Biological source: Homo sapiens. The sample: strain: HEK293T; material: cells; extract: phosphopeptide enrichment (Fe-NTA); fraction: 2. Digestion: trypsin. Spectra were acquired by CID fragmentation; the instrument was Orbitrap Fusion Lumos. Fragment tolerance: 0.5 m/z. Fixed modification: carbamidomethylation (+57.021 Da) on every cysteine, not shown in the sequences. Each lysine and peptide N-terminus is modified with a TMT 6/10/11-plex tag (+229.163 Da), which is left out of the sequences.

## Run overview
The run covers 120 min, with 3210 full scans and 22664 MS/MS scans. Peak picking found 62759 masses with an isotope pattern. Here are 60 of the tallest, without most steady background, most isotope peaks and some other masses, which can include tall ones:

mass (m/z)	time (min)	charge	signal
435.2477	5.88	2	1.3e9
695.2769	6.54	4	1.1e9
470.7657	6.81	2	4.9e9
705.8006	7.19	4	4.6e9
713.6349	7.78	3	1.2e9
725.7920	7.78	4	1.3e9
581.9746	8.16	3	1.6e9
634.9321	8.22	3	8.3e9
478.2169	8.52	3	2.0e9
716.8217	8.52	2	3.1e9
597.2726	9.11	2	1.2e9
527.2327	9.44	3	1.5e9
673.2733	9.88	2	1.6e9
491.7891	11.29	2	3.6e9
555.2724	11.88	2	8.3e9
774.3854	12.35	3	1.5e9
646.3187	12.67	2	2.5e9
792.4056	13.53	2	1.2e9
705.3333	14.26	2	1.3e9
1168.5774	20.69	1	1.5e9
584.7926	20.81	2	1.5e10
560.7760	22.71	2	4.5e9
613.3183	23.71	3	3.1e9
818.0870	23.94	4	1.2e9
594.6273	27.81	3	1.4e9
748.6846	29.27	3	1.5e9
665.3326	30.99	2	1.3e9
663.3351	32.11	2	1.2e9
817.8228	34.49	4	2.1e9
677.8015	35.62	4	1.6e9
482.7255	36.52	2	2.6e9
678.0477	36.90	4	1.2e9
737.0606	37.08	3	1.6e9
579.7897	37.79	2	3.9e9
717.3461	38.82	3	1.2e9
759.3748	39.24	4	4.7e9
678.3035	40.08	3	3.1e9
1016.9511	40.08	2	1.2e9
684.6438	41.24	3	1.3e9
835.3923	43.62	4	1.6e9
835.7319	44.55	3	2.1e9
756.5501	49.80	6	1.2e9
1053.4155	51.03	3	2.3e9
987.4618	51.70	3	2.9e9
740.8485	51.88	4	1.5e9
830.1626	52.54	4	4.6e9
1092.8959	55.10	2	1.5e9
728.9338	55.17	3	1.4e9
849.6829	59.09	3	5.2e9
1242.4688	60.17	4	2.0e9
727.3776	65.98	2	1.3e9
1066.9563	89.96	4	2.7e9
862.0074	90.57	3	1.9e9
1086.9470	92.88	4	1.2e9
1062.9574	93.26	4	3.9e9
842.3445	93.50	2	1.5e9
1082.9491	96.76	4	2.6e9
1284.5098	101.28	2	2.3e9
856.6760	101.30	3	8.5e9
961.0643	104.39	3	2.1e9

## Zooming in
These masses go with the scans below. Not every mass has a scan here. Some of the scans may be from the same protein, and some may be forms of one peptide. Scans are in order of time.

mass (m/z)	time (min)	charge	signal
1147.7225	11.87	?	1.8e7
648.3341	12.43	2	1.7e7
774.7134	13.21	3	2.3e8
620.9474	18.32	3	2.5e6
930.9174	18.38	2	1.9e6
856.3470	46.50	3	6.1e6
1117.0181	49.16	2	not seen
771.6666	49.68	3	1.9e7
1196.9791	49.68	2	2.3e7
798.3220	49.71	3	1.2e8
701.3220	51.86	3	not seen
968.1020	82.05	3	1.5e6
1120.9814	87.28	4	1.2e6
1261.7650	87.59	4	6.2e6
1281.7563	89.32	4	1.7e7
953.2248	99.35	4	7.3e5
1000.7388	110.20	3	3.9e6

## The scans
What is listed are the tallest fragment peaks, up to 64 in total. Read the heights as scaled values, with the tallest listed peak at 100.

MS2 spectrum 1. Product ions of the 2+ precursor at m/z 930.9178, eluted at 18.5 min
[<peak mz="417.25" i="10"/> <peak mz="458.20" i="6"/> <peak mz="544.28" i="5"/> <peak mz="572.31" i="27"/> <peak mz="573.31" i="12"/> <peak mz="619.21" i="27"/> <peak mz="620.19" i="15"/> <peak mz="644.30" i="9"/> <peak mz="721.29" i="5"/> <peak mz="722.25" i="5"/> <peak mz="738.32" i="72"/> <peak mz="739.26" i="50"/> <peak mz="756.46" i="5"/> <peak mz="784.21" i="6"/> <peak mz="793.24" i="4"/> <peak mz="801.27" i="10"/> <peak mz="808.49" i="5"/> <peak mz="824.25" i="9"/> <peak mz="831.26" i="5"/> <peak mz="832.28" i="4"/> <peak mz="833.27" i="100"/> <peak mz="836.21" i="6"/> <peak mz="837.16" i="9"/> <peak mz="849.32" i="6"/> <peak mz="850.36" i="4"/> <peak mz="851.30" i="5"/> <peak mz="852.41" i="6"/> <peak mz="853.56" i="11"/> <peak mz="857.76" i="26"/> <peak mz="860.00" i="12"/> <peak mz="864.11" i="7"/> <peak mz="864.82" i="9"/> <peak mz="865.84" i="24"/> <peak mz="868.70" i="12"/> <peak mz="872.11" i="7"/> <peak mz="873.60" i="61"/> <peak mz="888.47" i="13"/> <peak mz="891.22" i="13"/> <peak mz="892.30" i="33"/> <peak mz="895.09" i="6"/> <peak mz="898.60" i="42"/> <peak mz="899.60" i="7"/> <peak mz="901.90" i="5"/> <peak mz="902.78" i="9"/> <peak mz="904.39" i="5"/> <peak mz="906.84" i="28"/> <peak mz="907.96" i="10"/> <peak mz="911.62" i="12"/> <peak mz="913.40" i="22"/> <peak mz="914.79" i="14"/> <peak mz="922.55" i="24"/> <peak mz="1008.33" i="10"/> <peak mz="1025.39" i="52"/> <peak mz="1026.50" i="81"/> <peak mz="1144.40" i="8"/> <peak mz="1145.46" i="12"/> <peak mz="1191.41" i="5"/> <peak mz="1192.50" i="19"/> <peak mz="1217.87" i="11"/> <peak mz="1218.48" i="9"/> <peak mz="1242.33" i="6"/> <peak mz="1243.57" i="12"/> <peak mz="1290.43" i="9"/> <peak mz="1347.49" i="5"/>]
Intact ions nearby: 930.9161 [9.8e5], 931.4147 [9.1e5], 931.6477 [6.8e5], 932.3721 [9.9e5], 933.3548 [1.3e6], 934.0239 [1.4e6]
Top candidate: NNNPS[Phospho]PPPDSDLER
Match confidence: 98%
Source protein: Protein phosphatase EYA1 (EYA1, Q99502)
Fragment annotation: y(3) = 417.25, y(5) = 619.21, y(7) = 831.26, y(9) = 1025.39, y(10) = 1192.50, b(2) = 458.20, b(3) = 572.31, b(5) = 836.21, b(9) = 1242.33, y(9)-NH3 = 1008.33, y(11)-H3PO4 = 1191.41, b(5)-H3PO4 = 738.32, b(9)-H3PO4 = 1144.40, a(3) = 544.28, a(5) = 808.49, b(3) M+1 = 573.31

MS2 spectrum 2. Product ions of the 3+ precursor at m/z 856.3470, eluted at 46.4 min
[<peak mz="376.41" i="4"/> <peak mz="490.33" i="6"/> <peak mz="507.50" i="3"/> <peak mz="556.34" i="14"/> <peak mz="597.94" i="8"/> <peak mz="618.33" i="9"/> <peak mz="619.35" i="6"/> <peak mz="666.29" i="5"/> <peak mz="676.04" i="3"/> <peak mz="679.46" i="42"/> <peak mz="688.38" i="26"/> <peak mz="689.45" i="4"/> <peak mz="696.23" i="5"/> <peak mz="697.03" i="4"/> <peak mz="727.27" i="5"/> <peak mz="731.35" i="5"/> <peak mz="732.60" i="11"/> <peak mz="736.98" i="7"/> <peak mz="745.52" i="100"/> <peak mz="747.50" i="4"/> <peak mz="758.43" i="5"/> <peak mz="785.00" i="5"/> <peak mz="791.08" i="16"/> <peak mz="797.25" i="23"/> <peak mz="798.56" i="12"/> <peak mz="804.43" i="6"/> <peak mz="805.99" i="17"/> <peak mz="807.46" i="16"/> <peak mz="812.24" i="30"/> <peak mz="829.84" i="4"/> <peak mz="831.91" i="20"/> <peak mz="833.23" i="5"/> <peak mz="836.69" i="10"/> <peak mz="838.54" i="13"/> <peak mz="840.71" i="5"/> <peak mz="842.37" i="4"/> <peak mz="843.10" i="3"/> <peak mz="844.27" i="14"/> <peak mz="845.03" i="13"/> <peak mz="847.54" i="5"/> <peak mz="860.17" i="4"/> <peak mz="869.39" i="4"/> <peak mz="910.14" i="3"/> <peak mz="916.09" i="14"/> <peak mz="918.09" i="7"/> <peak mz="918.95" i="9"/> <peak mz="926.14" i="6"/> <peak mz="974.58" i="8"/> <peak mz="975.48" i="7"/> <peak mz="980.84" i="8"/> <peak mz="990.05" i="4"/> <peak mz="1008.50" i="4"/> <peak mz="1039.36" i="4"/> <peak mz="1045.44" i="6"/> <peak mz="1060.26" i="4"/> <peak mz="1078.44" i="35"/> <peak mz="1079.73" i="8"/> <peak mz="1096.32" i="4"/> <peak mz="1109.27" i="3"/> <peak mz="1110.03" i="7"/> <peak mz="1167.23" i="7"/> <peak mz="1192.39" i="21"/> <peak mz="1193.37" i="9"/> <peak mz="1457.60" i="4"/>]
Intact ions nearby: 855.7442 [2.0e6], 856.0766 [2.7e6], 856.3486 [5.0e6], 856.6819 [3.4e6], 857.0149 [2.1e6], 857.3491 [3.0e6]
Top candidate: RVS[Phospho]VCAETYNPDEEEEDTD
Match confidence: 60%
Other contenders: RVSVCAETY[Phospho]NPDEEEEDTD [25%]; RVSVCAET[Phospho]YNPDEEEEDTD [10%]
Source protein: cAMP-dependent protein kinase type II-alpha regulatory subunit (PRKAR2A, P13861)
Fragment annotation (top candidate): y(9) = 1078.44, y(10) = 1192.39, b(4)++ = 376.41, b(7)++ = 556.34, b(9)++ = 688.38, b(10)++ = 745.52, b(13)++ = 916.09, b(17)++ = 1167.23, b(7)-H3PO4++ = 507.50, b(8)-H2O++ = 597.94, b(9)-H2O++ = 679.46, b(10)-H3PO4++ = 696.23, y(10) M+1 = 1193.37

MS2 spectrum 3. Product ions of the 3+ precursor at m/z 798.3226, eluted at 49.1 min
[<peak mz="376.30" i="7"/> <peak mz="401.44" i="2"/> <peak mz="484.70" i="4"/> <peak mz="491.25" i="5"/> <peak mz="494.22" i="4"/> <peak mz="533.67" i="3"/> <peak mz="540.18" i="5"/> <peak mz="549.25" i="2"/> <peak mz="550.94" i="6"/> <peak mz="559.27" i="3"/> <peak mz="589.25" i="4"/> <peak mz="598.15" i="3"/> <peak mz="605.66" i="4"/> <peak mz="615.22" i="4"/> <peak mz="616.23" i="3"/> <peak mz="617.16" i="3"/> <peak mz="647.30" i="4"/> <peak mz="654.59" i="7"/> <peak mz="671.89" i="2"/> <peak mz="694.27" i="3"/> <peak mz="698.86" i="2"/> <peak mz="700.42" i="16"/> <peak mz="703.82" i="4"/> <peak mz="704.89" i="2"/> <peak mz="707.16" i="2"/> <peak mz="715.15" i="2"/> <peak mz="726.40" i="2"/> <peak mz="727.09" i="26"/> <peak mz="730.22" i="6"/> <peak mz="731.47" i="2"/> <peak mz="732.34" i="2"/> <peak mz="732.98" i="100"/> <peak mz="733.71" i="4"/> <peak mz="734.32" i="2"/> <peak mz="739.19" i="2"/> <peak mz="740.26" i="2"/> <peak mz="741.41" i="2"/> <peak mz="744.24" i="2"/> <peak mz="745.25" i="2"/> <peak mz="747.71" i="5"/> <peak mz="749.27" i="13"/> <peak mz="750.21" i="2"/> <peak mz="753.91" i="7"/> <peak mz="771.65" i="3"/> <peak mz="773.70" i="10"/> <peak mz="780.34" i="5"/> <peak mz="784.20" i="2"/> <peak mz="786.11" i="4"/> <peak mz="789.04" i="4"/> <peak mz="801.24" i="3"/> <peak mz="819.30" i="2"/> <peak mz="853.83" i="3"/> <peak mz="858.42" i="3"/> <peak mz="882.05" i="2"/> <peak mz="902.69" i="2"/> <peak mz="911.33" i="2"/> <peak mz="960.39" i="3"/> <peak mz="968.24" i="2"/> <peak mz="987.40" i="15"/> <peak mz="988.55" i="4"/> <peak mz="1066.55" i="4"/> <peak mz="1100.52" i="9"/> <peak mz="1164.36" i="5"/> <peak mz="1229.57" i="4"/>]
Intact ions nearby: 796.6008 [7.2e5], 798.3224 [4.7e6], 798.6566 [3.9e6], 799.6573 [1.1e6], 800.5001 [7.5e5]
Top candidate: DGLTNAGELES[Phospho]DS[Phospho]GS[Phospho]DK
Match confidence: 98%
Source protein: Polycomb complex protein BMI-1 (BMI1, P35226)
Fragment annotation: y(1) = 376.30, y(2) = 491.25, y(7) = 1164.36, y(8)++ = 647.30, y(9)++ = 703.82, b(7) = 858.42, b(8) = 987.40, b(8)++ = 494.22, b(9) = 1100.52, b(10) = 1229.57, b(10)++ = 615.22, b(11)++ = 698.86, y(5)-H3PO4 = 784.20, y(7)-H3PO4++ = 533.67, b(14)-H3PO4++ = 819.30, b(16)-H3PO4++ = 960.39, b(8) M+1 = 988.55

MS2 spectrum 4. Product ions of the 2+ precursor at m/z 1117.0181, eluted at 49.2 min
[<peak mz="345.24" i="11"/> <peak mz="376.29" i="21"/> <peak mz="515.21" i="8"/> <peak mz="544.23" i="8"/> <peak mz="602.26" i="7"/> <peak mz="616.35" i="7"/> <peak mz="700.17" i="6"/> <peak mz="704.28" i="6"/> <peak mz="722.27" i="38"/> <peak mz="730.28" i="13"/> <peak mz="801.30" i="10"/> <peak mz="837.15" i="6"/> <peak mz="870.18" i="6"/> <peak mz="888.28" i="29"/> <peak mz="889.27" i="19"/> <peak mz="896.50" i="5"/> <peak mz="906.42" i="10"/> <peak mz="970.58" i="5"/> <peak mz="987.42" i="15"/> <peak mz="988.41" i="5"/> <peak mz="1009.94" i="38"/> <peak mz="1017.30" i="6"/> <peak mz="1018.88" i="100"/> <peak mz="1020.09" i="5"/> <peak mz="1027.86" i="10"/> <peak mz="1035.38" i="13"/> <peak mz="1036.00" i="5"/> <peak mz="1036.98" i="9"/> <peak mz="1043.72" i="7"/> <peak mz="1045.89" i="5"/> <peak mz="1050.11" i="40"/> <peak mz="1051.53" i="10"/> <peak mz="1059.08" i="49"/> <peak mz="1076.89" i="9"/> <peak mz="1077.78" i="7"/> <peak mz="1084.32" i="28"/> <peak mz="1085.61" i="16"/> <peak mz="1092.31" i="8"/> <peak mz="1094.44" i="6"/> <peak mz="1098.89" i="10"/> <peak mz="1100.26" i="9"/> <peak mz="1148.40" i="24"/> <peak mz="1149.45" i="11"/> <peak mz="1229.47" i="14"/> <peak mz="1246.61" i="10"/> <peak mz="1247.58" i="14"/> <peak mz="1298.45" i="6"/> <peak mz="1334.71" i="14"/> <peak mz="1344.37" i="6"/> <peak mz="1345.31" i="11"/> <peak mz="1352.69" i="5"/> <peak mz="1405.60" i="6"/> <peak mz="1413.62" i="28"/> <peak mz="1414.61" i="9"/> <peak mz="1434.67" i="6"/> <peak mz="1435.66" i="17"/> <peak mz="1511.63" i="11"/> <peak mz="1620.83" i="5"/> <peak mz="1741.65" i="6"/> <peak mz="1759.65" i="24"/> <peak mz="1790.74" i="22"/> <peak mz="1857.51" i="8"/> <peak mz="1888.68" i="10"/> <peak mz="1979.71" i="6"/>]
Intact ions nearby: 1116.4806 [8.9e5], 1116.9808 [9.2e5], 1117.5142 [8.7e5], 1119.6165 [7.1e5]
Relative to scan 3, this peptide measures about 159.92 Da lighter. Recurring here: that scan's b(8), b(10) and y(1).
Top candidate: DGLTNAGELES[Phospho]DSGSDK
Match confidence: 99%
Source protein: Polycomb complex protein BMI-1 (BMI1, P35226)
Fragment annotation: y(1) = 376.29, y(5) = 722.27, y(6) = 837.15, y(9) = 1246.61, y(16) = 1888.68, b(1) = 345.24, b(3) = 515.21, b(4) = 616.35, b(5) = 730.28, b(6) = 801.30, b(8) = 987.42, b(10) = 1229.47, b(12) = 1511.63, b(16) = 1857.51, y(5)-H2O = 704.28, y(7)-H3PO4 = 906.42, y(8)-H3PO4 = 1035.38, y(9)-H3PO4 = 1148.40, y(11)-H3PO4 = 1334.71, y(12)-H3PO4 = 1405.60, y(14)-H3PO4 = 1620.83, y(16)-H3PO4 = 1790.74, b(8)-NH3 = 970.58, b(11)-H3PO4 = 1298.45, b(12)-H3PO4 = 1413.62, b(16)-H3PO4 = 1759.65, b(8) M+1 = 988.41, y(9)-H3PO4 M+1 = 1149.45, b(12)-H3PO4 M+1 = 1414.61

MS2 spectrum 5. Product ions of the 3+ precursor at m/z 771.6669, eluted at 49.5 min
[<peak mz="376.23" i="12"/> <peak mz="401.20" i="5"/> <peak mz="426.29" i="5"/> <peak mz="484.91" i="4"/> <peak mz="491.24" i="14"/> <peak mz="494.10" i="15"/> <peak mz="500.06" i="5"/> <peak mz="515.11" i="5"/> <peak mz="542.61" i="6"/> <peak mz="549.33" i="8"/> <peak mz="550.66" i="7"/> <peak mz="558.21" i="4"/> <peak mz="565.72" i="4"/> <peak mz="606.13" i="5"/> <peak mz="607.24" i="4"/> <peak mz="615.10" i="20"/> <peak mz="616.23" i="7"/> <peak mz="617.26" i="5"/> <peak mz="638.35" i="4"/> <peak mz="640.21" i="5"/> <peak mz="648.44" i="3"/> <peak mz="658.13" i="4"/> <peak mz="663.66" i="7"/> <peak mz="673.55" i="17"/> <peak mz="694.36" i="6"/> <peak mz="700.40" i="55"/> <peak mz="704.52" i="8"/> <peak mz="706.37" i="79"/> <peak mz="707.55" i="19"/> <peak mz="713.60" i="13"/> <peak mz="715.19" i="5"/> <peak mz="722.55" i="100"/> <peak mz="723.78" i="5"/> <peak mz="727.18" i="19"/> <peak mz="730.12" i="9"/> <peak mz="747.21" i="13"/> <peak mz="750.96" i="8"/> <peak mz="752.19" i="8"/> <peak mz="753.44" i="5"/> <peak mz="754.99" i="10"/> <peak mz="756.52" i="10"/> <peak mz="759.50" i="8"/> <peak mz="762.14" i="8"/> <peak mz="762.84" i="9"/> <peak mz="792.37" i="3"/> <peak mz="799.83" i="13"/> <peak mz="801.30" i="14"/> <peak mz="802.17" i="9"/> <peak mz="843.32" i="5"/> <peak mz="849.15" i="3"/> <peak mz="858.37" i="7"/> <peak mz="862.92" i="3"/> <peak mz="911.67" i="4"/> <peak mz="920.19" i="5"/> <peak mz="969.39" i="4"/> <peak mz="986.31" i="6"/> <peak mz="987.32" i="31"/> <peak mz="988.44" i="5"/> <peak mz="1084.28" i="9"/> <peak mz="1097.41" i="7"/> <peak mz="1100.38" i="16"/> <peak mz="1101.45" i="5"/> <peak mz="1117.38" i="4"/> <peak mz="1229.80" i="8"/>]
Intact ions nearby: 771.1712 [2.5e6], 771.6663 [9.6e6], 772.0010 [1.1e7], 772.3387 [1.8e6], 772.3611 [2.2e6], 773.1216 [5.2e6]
Against scan 4, the neutral mass is about 79.96 Da heavier. The peaks in common include scan 4's b(3), b(5), b(6), b(8) and y(1).
Top candidate: DGLTNAGELES[Phospho]DSGS[Phospho]DK
Match confidence: 75%
Other contenders: DGLTNAGELESDS[Phospho]GS[Phospho]DK [20%]
Source protein: Polycomb complex protein BMI-1 (BMI1, P35226)
Fragment annotation (top candidate): y(1) = 376.23, y(2) = 491.24, y(3) = 658.13, y(4) = 715.19, y(7) = 1084.28, y(9)++ = 663.66, y(12)++ = 792.37, y(13)++ = 849.15, b(3) = 515.11, b(5) = 730.12, b(6) = 801.30, b(7) = 858.37, b(8) = 987.32, b(8)++ = 494.10, b(9) = 1100.38, b(9)++ = 550.66, b(13)++ = 799.83, b(15)++ = 911.67, y(3)-H2O = 640.21, y(7)-H3PO4 = 986.31, y(8)-H3PO4++ = 558.21, b(12)-H2O++ = 747.21, b(13)-H3PO4++ = 750.96, b(15)-H3PO4++ = 862.92, b(16)-H3PO4++ = 920.19, b(10)++ or y(9)-H3PO4++ = 615.10, b(12)++ or y(11)++ = 756.52, b(8) M+1 = 988.44, b(9) M+1 = 1101.45

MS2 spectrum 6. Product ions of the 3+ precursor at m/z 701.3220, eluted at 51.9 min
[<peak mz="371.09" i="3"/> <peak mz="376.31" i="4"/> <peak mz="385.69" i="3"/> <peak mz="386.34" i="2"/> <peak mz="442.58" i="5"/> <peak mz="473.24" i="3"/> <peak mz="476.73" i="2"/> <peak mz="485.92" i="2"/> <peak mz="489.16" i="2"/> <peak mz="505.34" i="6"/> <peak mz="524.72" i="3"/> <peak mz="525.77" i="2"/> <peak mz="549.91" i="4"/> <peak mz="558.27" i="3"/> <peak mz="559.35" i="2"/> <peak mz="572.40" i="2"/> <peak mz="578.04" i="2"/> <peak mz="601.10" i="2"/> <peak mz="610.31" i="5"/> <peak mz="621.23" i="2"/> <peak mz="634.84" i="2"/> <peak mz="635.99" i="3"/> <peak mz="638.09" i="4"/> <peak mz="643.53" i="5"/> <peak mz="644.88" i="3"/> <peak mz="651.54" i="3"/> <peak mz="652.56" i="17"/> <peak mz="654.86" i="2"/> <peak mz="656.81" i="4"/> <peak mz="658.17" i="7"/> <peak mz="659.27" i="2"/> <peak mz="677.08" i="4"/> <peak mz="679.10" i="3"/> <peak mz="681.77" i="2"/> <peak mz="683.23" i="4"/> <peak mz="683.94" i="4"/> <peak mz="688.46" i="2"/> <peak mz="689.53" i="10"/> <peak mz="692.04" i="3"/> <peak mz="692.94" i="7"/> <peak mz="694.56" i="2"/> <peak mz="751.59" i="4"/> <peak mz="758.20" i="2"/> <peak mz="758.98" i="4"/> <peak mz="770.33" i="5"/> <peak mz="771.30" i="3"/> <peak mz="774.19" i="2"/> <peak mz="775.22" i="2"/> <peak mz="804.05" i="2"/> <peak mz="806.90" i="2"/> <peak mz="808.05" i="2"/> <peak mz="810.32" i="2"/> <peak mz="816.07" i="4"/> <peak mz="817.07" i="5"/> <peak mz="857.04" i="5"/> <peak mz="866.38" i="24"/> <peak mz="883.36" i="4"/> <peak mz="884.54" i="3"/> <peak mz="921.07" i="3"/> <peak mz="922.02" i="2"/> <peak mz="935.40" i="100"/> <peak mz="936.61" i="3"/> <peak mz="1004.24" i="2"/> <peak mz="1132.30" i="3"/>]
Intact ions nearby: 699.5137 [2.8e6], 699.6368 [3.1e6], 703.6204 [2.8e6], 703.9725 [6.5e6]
Top candidate: YS[Phospho]S[Phospho]Y[Phospho]WRITSIK
Match confidence: 20%
Other contenders: YS[Phospho]S[Phospho]YWRITS[Phospho]IK [10%]; Y[Phospho]S[Phospho]S[Phospho]YWRITSIK [5%]; Y[Phospho]SS[Phospho]Y[Phospho]WRITSIK [5%]
Source protein: TLR adapter interacting with SLC15A4 on the lysosome (TASL, Q9HAI6), if the peptide is right
Fragment annotation (top candidate): y(1) = 376.31, b(6)++ = 656.81

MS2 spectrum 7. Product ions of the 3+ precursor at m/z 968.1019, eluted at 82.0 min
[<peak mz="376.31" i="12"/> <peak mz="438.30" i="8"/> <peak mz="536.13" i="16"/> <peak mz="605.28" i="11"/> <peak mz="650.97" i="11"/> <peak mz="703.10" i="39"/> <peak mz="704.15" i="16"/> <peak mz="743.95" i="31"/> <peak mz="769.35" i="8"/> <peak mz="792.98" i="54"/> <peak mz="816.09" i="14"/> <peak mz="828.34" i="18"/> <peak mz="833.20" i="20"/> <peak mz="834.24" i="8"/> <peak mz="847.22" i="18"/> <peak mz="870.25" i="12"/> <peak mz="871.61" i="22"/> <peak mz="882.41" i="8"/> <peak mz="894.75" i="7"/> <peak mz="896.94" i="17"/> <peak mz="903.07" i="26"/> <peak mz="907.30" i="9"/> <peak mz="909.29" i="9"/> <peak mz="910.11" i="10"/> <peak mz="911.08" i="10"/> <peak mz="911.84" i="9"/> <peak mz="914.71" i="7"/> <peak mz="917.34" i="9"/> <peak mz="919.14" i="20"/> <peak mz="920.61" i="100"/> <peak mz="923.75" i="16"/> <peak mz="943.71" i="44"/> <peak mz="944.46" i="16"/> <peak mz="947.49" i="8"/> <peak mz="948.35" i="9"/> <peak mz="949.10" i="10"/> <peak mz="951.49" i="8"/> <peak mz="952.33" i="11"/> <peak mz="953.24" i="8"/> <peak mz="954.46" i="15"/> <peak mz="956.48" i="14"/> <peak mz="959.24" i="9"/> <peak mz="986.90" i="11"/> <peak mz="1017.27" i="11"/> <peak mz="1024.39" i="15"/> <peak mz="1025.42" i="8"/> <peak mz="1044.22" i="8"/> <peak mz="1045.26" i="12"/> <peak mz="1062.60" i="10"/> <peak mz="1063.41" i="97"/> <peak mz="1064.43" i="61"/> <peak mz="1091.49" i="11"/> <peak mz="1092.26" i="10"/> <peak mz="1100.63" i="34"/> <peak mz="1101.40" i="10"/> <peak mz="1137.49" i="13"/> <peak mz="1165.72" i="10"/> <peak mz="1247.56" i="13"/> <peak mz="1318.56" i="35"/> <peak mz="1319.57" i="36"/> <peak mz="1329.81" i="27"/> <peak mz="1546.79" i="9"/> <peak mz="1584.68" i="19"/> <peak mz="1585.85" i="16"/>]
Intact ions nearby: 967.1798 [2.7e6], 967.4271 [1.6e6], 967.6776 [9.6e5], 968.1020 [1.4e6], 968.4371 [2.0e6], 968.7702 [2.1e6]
Top candidate: EATNTTSEPSAPSQDLLDLS[Phospho]PS[Phospho]PR
Match confidence: 98%
Source protein: TOM1-like protein 1 (TOM1L1, O75674)
Fragment annotation: y(4) = 536.13, y(5) = 703.10, y(13) = 1584.68, y(13)++ = 792.98, y(14)++ = 828.34, y(16)++ = 920.61, b(6) = 847.22, b(8) = 1063.41, b(10) = 1247.56, b(11) = 1318.56, b(17)++ = 986.90, b(19)++ = 1100.63, y(7)-H3PO4 = 833.20, y(21)-H3PO4++ = 1137.49, b(7)-NH3 = 917.34, b(19)-H2O++ = 1091.49, y(13)-H3PO4++ or y(12)++ = 743.95, b(14)++ or y(6) = 816.09, y(16)-H3PO4++ or y(15)++ = 871.61, y(5) M+1 = 704.15, y(7)-H3PO4 M+1 = 834.24, b(8) M+1 = 1064.43, b(11) M+1 = 1319.57, y(13) M+1 = 1585.85

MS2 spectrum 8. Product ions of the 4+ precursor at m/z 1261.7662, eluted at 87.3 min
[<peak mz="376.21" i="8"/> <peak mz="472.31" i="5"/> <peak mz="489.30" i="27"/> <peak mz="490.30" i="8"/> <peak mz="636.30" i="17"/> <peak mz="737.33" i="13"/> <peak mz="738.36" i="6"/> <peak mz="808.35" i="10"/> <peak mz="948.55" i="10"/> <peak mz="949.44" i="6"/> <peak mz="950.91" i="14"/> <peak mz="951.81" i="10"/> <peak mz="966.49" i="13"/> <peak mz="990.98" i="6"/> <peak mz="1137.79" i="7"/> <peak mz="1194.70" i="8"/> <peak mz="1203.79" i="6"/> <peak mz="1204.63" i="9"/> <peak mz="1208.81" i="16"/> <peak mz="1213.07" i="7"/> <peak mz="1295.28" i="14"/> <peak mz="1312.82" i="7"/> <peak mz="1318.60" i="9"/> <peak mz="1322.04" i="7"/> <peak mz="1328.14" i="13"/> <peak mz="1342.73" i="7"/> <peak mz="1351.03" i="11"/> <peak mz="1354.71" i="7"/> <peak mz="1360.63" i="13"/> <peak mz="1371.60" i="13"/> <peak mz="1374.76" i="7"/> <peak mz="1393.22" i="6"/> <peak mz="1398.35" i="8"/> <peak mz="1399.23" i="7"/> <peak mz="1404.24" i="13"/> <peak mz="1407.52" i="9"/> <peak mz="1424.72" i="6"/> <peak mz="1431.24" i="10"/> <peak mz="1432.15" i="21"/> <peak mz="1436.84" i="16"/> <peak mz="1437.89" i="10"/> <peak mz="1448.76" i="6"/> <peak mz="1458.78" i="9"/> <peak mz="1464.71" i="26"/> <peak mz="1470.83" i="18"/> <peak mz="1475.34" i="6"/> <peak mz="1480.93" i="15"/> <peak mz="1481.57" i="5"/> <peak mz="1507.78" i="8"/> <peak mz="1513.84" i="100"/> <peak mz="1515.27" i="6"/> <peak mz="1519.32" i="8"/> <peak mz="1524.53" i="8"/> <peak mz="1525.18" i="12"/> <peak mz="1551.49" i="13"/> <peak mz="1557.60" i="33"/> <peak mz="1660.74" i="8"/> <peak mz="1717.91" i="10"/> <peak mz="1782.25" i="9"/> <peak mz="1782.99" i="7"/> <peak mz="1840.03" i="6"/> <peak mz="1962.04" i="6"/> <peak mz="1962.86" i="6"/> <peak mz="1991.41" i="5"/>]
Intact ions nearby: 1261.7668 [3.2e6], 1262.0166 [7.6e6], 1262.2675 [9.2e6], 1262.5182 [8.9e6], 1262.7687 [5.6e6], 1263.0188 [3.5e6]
Top candidate: QNPEQSADEDAEKNEEDS[Phospho]EGS[Phospho]S[Phospho]DEDEDEDGVSAATFLK
Match confidence: 35%
Other contenders: QNPEQS[Phospho]ADEDAEKNEEDSEGS[Phospho]S[Phospho]DEDEDEDGVSAATFLK [20%]; QNPEQS[Phospho]ADEDAEKNEEDS[Phospho]EGSS[Phospho]DEDEDEDGVSAATFLK [5%]; QNPEQS[Phospho]ADEDAEKNEEDS[Phospho]EGS[Phospho]SDEDEDEDGVSAATFLK [5%]
Source protein: Eukaryotic translation initiation factor 3 subunit C-like protein (EIF3CL, B5ME19) (or a close relative), if the peptide is right
Fragment annotation (top candidate): y(1) = 376.21, y(2) = 489.30, y(3) = 636.30, y(4) = 737.33, y(7) = 966.49, y(12) = 1481.57, y(36)+++ = 1525.18, b(13)++ = 950.91, b(17)++ = 1194.70, b(19)++ = 1342.73, b(25)++ = 1717.91, b(26)++ = 1782.25, b(27)++ = 1840.03, b(29)++ = 1962.04, y(7)-H2O = 948.55, y(12)-NH3 = 1464.71, b(20)-H3PO4++ = 1322.04, y(5) or b(5)-H2O = 808.35, y(2) M+1 = 490.30, y(4) M+1 = 738.36

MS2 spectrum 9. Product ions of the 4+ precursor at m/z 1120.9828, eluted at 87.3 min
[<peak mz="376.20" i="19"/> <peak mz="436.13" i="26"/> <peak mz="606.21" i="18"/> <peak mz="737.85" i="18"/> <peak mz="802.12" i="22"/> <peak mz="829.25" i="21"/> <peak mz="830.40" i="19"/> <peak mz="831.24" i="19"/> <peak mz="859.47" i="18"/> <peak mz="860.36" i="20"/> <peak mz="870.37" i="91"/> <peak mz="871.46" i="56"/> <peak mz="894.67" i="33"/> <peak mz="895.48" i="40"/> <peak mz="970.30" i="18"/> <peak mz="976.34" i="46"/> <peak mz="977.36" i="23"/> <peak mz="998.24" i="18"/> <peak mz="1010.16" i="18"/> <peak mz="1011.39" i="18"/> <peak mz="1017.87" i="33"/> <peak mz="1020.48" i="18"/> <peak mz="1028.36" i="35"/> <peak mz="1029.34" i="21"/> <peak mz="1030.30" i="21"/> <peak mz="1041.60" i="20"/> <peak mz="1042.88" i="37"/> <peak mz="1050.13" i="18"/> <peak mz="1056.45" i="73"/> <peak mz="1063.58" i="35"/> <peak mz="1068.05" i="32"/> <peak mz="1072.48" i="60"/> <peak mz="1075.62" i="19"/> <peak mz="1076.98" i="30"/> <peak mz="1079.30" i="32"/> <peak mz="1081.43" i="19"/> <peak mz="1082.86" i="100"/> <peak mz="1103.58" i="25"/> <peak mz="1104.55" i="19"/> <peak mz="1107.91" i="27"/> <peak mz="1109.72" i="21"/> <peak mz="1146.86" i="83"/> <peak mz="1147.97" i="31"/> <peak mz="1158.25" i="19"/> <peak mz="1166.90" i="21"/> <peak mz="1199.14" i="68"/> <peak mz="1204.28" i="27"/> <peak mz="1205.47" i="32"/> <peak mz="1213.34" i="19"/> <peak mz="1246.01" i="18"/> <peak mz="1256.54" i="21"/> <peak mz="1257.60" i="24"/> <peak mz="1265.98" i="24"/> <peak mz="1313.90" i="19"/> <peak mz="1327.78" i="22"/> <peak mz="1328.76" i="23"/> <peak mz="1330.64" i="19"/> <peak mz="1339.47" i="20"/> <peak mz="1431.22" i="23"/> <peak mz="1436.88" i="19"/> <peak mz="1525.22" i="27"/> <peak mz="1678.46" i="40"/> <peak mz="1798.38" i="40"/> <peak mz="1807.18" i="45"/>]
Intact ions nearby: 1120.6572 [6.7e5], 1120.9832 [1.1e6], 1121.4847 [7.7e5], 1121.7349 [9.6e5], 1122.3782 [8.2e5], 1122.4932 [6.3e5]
Top candidate: HTSDY[Phospho]EDTDTEGGAYTDQELDETLNDEVGTPPESAITR
Match confidence: 55%
Other contenders: HTSDYEDT[Phospho]DTEGGAYTDQELDETLNDEVGTPPESAITR [10%]; HTS[Phospho]DYEDTDTEGGAYTDQELDETLNDEVGTPPESAITR [10%]; HTSDYEDTDT[Phospho]EGGAYTDQELDETLNDEVGTPPESAITR [5%]
Source protein: Tight junction protein 1 (TJP1, Q07157)
Fragment annotation (top candidate): y(8) = 870.37, y(10) = 1028.36, y(12) = 1256.54, y(23)++ = 1265.98, b(10)++ = 737.85, b(11)++ = 802.12, b(12)++ = 831.24, b(13)++ = 859.47, b(14)++ = 894.67, b(15)++ = 976.34, b(19)++ = 1213.34, y(8) M+1 = 871.46, y(10) M+1 = 1029.34

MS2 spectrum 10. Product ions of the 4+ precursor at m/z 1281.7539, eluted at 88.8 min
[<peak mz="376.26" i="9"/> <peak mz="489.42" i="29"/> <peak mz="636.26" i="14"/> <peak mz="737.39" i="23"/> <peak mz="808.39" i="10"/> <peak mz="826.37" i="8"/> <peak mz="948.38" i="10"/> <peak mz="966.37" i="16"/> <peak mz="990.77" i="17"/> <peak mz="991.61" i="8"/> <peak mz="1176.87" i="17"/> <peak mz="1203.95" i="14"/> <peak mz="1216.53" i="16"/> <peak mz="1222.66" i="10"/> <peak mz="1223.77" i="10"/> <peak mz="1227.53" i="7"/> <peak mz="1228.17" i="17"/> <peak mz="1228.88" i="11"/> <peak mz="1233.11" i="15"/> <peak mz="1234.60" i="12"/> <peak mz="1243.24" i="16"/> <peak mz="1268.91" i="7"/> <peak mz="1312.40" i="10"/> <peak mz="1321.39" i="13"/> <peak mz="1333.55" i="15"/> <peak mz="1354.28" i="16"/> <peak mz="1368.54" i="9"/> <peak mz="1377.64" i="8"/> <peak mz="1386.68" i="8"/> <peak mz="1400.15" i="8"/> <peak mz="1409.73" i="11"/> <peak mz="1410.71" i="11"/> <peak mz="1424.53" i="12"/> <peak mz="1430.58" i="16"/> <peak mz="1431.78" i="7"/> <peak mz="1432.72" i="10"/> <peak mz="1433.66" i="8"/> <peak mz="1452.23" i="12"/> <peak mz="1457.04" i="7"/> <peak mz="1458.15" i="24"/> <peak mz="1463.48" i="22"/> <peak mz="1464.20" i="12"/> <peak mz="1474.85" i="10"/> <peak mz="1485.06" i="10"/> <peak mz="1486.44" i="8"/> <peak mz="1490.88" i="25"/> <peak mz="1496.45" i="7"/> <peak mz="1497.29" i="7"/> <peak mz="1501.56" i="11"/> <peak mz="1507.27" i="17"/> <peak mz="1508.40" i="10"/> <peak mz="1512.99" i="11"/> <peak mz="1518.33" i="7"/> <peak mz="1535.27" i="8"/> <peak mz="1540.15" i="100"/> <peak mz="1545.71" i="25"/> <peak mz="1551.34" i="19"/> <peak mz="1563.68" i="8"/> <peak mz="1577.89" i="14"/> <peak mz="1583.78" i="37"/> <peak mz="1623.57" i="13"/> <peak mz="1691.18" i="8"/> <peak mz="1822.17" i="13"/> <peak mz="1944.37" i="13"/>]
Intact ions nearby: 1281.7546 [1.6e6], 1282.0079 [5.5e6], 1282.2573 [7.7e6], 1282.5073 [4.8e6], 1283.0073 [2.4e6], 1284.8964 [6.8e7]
Top candidate: QNPEQS[Phospho]ADEDAEKNEEDS[Phospho]EGS[Phospho]S[Phospho]DEDEDEDGVSAATFLK
Match confidence: 40%
Other contenders: QNPEQS[Phospho]ADEDAEKNEEDS[Phospho]EGSS[Phospho]DEDEDEDGVS[Phospho]AATFLK [15%]; QNPEQS[Phospho]ADEDAEKNEEDS[Phospho]EGS[Phospho]SDEDEDEDGVS[Phospho]AATFLK [15%]; QNPEQS[Phospho]ADEDAEKNEEDSEGS[Phospho]S[Phospho]DEDEDEDGVS[Phospho]AATFLK [10%]
Source protein: Eukaryotic translation initiation factor 3 subunit C-like protein (EIF3CL, B5ME19) (or a close relative), if the peptide is right
Fragment annotation (top candidate): y(1) = 376.26, y(2) = 489.42, y(3) = 636.26, y(4) = 737.39, y(5) = 808.39, y(22)++ = 1386.68, y(31)+++ = 1354.28, b(5) = 826.37, b(12) = 1623.57, b(13)++ = 990.77, b(16)++ = 1176.87, b(22)++ = 1577.89, b(26)++ = 1822.17, b(28)++ = 1944.37, y(7)-H2O = 948.38, y(25)-H2O++ = 1563.68, b(18)-H3PO4++ = 1268.91, b(19)-H3PO4++ = 1333.55, b(24)-H2O++ = 1691.18, y(7) or b(7)-H3PO4 = 966.37, b(17)++ or y(28)+++ = 1234.60, y(37)-H2O+++ or b(37)+++ = 1583.78

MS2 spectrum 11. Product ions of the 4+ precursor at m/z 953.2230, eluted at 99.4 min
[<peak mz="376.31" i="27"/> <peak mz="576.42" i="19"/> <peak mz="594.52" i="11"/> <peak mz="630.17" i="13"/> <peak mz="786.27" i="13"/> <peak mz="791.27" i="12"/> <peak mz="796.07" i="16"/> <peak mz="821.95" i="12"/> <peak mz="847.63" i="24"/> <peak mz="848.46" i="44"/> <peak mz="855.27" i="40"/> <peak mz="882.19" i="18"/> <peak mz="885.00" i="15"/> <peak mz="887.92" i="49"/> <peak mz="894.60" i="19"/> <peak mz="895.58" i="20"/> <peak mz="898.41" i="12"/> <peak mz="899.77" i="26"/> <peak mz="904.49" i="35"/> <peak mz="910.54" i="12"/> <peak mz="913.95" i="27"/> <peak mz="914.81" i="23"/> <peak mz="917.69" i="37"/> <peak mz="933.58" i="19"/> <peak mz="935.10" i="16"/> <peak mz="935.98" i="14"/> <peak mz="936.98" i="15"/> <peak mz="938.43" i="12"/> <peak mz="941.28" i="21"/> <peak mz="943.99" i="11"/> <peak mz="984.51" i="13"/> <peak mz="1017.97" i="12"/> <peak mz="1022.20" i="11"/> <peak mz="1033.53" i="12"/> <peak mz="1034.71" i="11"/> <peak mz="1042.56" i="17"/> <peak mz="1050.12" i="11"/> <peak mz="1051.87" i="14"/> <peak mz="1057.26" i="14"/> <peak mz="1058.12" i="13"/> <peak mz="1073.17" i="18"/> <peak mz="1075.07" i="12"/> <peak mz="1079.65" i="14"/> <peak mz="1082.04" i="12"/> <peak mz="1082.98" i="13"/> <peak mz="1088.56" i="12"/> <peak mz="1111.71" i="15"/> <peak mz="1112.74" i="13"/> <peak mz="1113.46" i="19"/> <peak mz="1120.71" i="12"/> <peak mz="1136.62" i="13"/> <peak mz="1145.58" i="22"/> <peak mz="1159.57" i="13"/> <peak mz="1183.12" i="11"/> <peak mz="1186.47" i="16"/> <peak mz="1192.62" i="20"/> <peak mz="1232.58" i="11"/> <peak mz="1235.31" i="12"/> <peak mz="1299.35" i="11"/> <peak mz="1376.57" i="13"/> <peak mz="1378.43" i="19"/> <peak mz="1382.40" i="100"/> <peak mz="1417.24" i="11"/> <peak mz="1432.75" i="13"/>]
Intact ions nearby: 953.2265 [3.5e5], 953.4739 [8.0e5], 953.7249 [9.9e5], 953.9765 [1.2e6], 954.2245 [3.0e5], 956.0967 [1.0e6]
Top candidate: unidentified

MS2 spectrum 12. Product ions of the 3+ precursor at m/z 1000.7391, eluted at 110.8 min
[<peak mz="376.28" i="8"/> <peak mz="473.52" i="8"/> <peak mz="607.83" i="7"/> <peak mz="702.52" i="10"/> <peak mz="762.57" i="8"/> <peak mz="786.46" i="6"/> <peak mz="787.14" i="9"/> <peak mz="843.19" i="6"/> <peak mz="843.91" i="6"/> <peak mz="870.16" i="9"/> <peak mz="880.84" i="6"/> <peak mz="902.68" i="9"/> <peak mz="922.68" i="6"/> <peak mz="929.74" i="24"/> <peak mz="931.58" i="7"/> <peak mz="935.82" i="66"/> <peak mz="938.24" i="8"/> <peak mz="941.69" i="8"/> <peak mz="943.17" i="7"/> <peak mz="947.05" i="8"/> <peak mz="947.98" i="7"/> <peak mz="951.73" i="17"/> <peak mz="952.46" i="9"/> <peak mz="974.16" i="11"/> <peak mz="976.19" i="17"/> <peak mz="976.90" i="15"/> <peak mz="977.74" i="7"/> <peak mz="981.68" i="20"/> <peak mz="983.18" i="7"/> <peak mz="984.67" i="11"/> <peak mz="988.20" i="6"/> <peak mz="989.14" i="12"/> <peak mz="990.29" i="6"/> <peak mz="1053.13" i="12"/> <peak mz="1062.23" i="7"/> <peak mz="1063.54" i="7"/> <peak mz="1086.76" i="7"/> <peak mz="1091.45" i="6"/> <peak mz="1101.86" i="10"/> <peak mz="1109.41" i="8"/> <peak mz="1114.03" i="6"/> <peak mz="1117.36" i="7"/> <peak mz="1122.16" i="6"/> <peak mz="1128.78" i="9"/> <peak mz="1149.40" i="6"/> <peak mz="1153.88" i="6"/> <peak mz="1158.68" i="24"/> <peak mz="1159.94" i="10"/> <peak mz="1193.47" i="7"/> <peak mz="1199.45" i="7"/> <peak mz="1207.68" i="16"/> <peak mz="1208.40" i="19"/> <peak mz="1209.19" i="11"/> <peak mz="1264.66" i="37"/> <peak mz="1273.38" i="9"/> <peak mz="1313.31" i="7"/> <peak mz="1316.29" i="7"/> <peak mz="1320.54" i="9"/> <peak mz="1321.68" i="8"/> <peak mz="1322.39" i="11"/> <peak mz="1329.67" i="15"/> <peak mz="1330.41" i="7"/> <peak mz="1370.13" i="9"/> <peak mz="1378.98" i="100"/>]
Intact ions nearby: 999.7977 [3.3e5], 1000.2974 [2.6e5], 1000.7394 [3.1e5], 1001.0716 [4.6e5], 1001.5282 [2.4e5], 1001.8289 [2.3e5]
Top candidate: unassigned

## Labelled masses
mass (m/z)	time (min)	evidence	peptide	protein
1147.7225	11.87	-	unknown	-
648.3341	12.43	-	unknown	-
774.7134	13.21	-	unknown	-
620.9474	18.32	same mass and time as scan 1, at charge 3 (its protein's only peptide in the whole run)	NNNPS[Phospho]PPPDSDLER	EYA1 (rests on one peptide)
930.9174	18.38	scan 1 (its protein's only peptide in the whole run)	NNNPS[Phospho]PPPDSDLER	EYA1 (rests on one peptide)
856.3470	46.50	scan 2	RVS[Phospho]VCAETYNPDEEEEDTD (site uncertain)	PRKAR2A
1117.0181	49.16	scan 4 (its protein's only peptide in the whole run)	DGLTNAGELES[Phospho]DSGSDK	BMI1 (rests on one peptide)
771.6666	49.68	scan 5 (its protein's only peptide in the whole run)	DGLTNAGELES[Phospho]DSGS[Phospho]DK (site uncertain)	BMI1 (rests on one peptide)
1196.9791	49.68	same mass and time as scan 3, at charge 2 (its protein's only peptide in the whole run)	DGLTNAGELES[Phospho]DS[Phospho]GS[Phospho]DK	BMI1 (rests on one peptide)
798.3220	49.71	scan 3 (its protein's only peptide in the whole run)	DGLTNAGELES[Phospho]DS[Phospho]GS[Phospho]DK	BMI1 (rests on one peptide)
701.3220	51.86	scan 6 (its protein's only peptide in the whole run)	YS[Phospho]S[Phospho]Y[Phospho]WRITSIK (only a guess)	TASL, if the peptide is right (rests on one peptide)
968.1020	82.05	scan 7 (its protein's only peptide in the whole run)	EATNTTSEPSAPSQDLLDLS[Phospho]PS[Phospho]PR	TOM1L1 (rests on one peptide)
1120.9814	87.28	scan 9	HTSDY[Phospho]EDTDTEGGAYTDQELDETLNDEVGTPPESAITR (site uncertain)	TJP1
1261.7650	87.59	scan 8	QNPEQSADEDAEKNEEDS[Phospho]EGS[Phospho]S[Phospho]DEDEDEDGVSAATFLK (only a guess)	EIF3CL (or a close relative), if the peptide is right
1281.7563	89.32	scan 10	QNPEQS[Phospho]ADEDAEKNEEDS[Phospho]EGS[Phospho]S[Phospho]DEDEDEDGVSAATFLK (only a guess)	EIF3CL (or a close relative), if the peptide is right
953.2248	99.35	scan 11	unknown	-
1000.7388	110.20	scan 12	unknown	-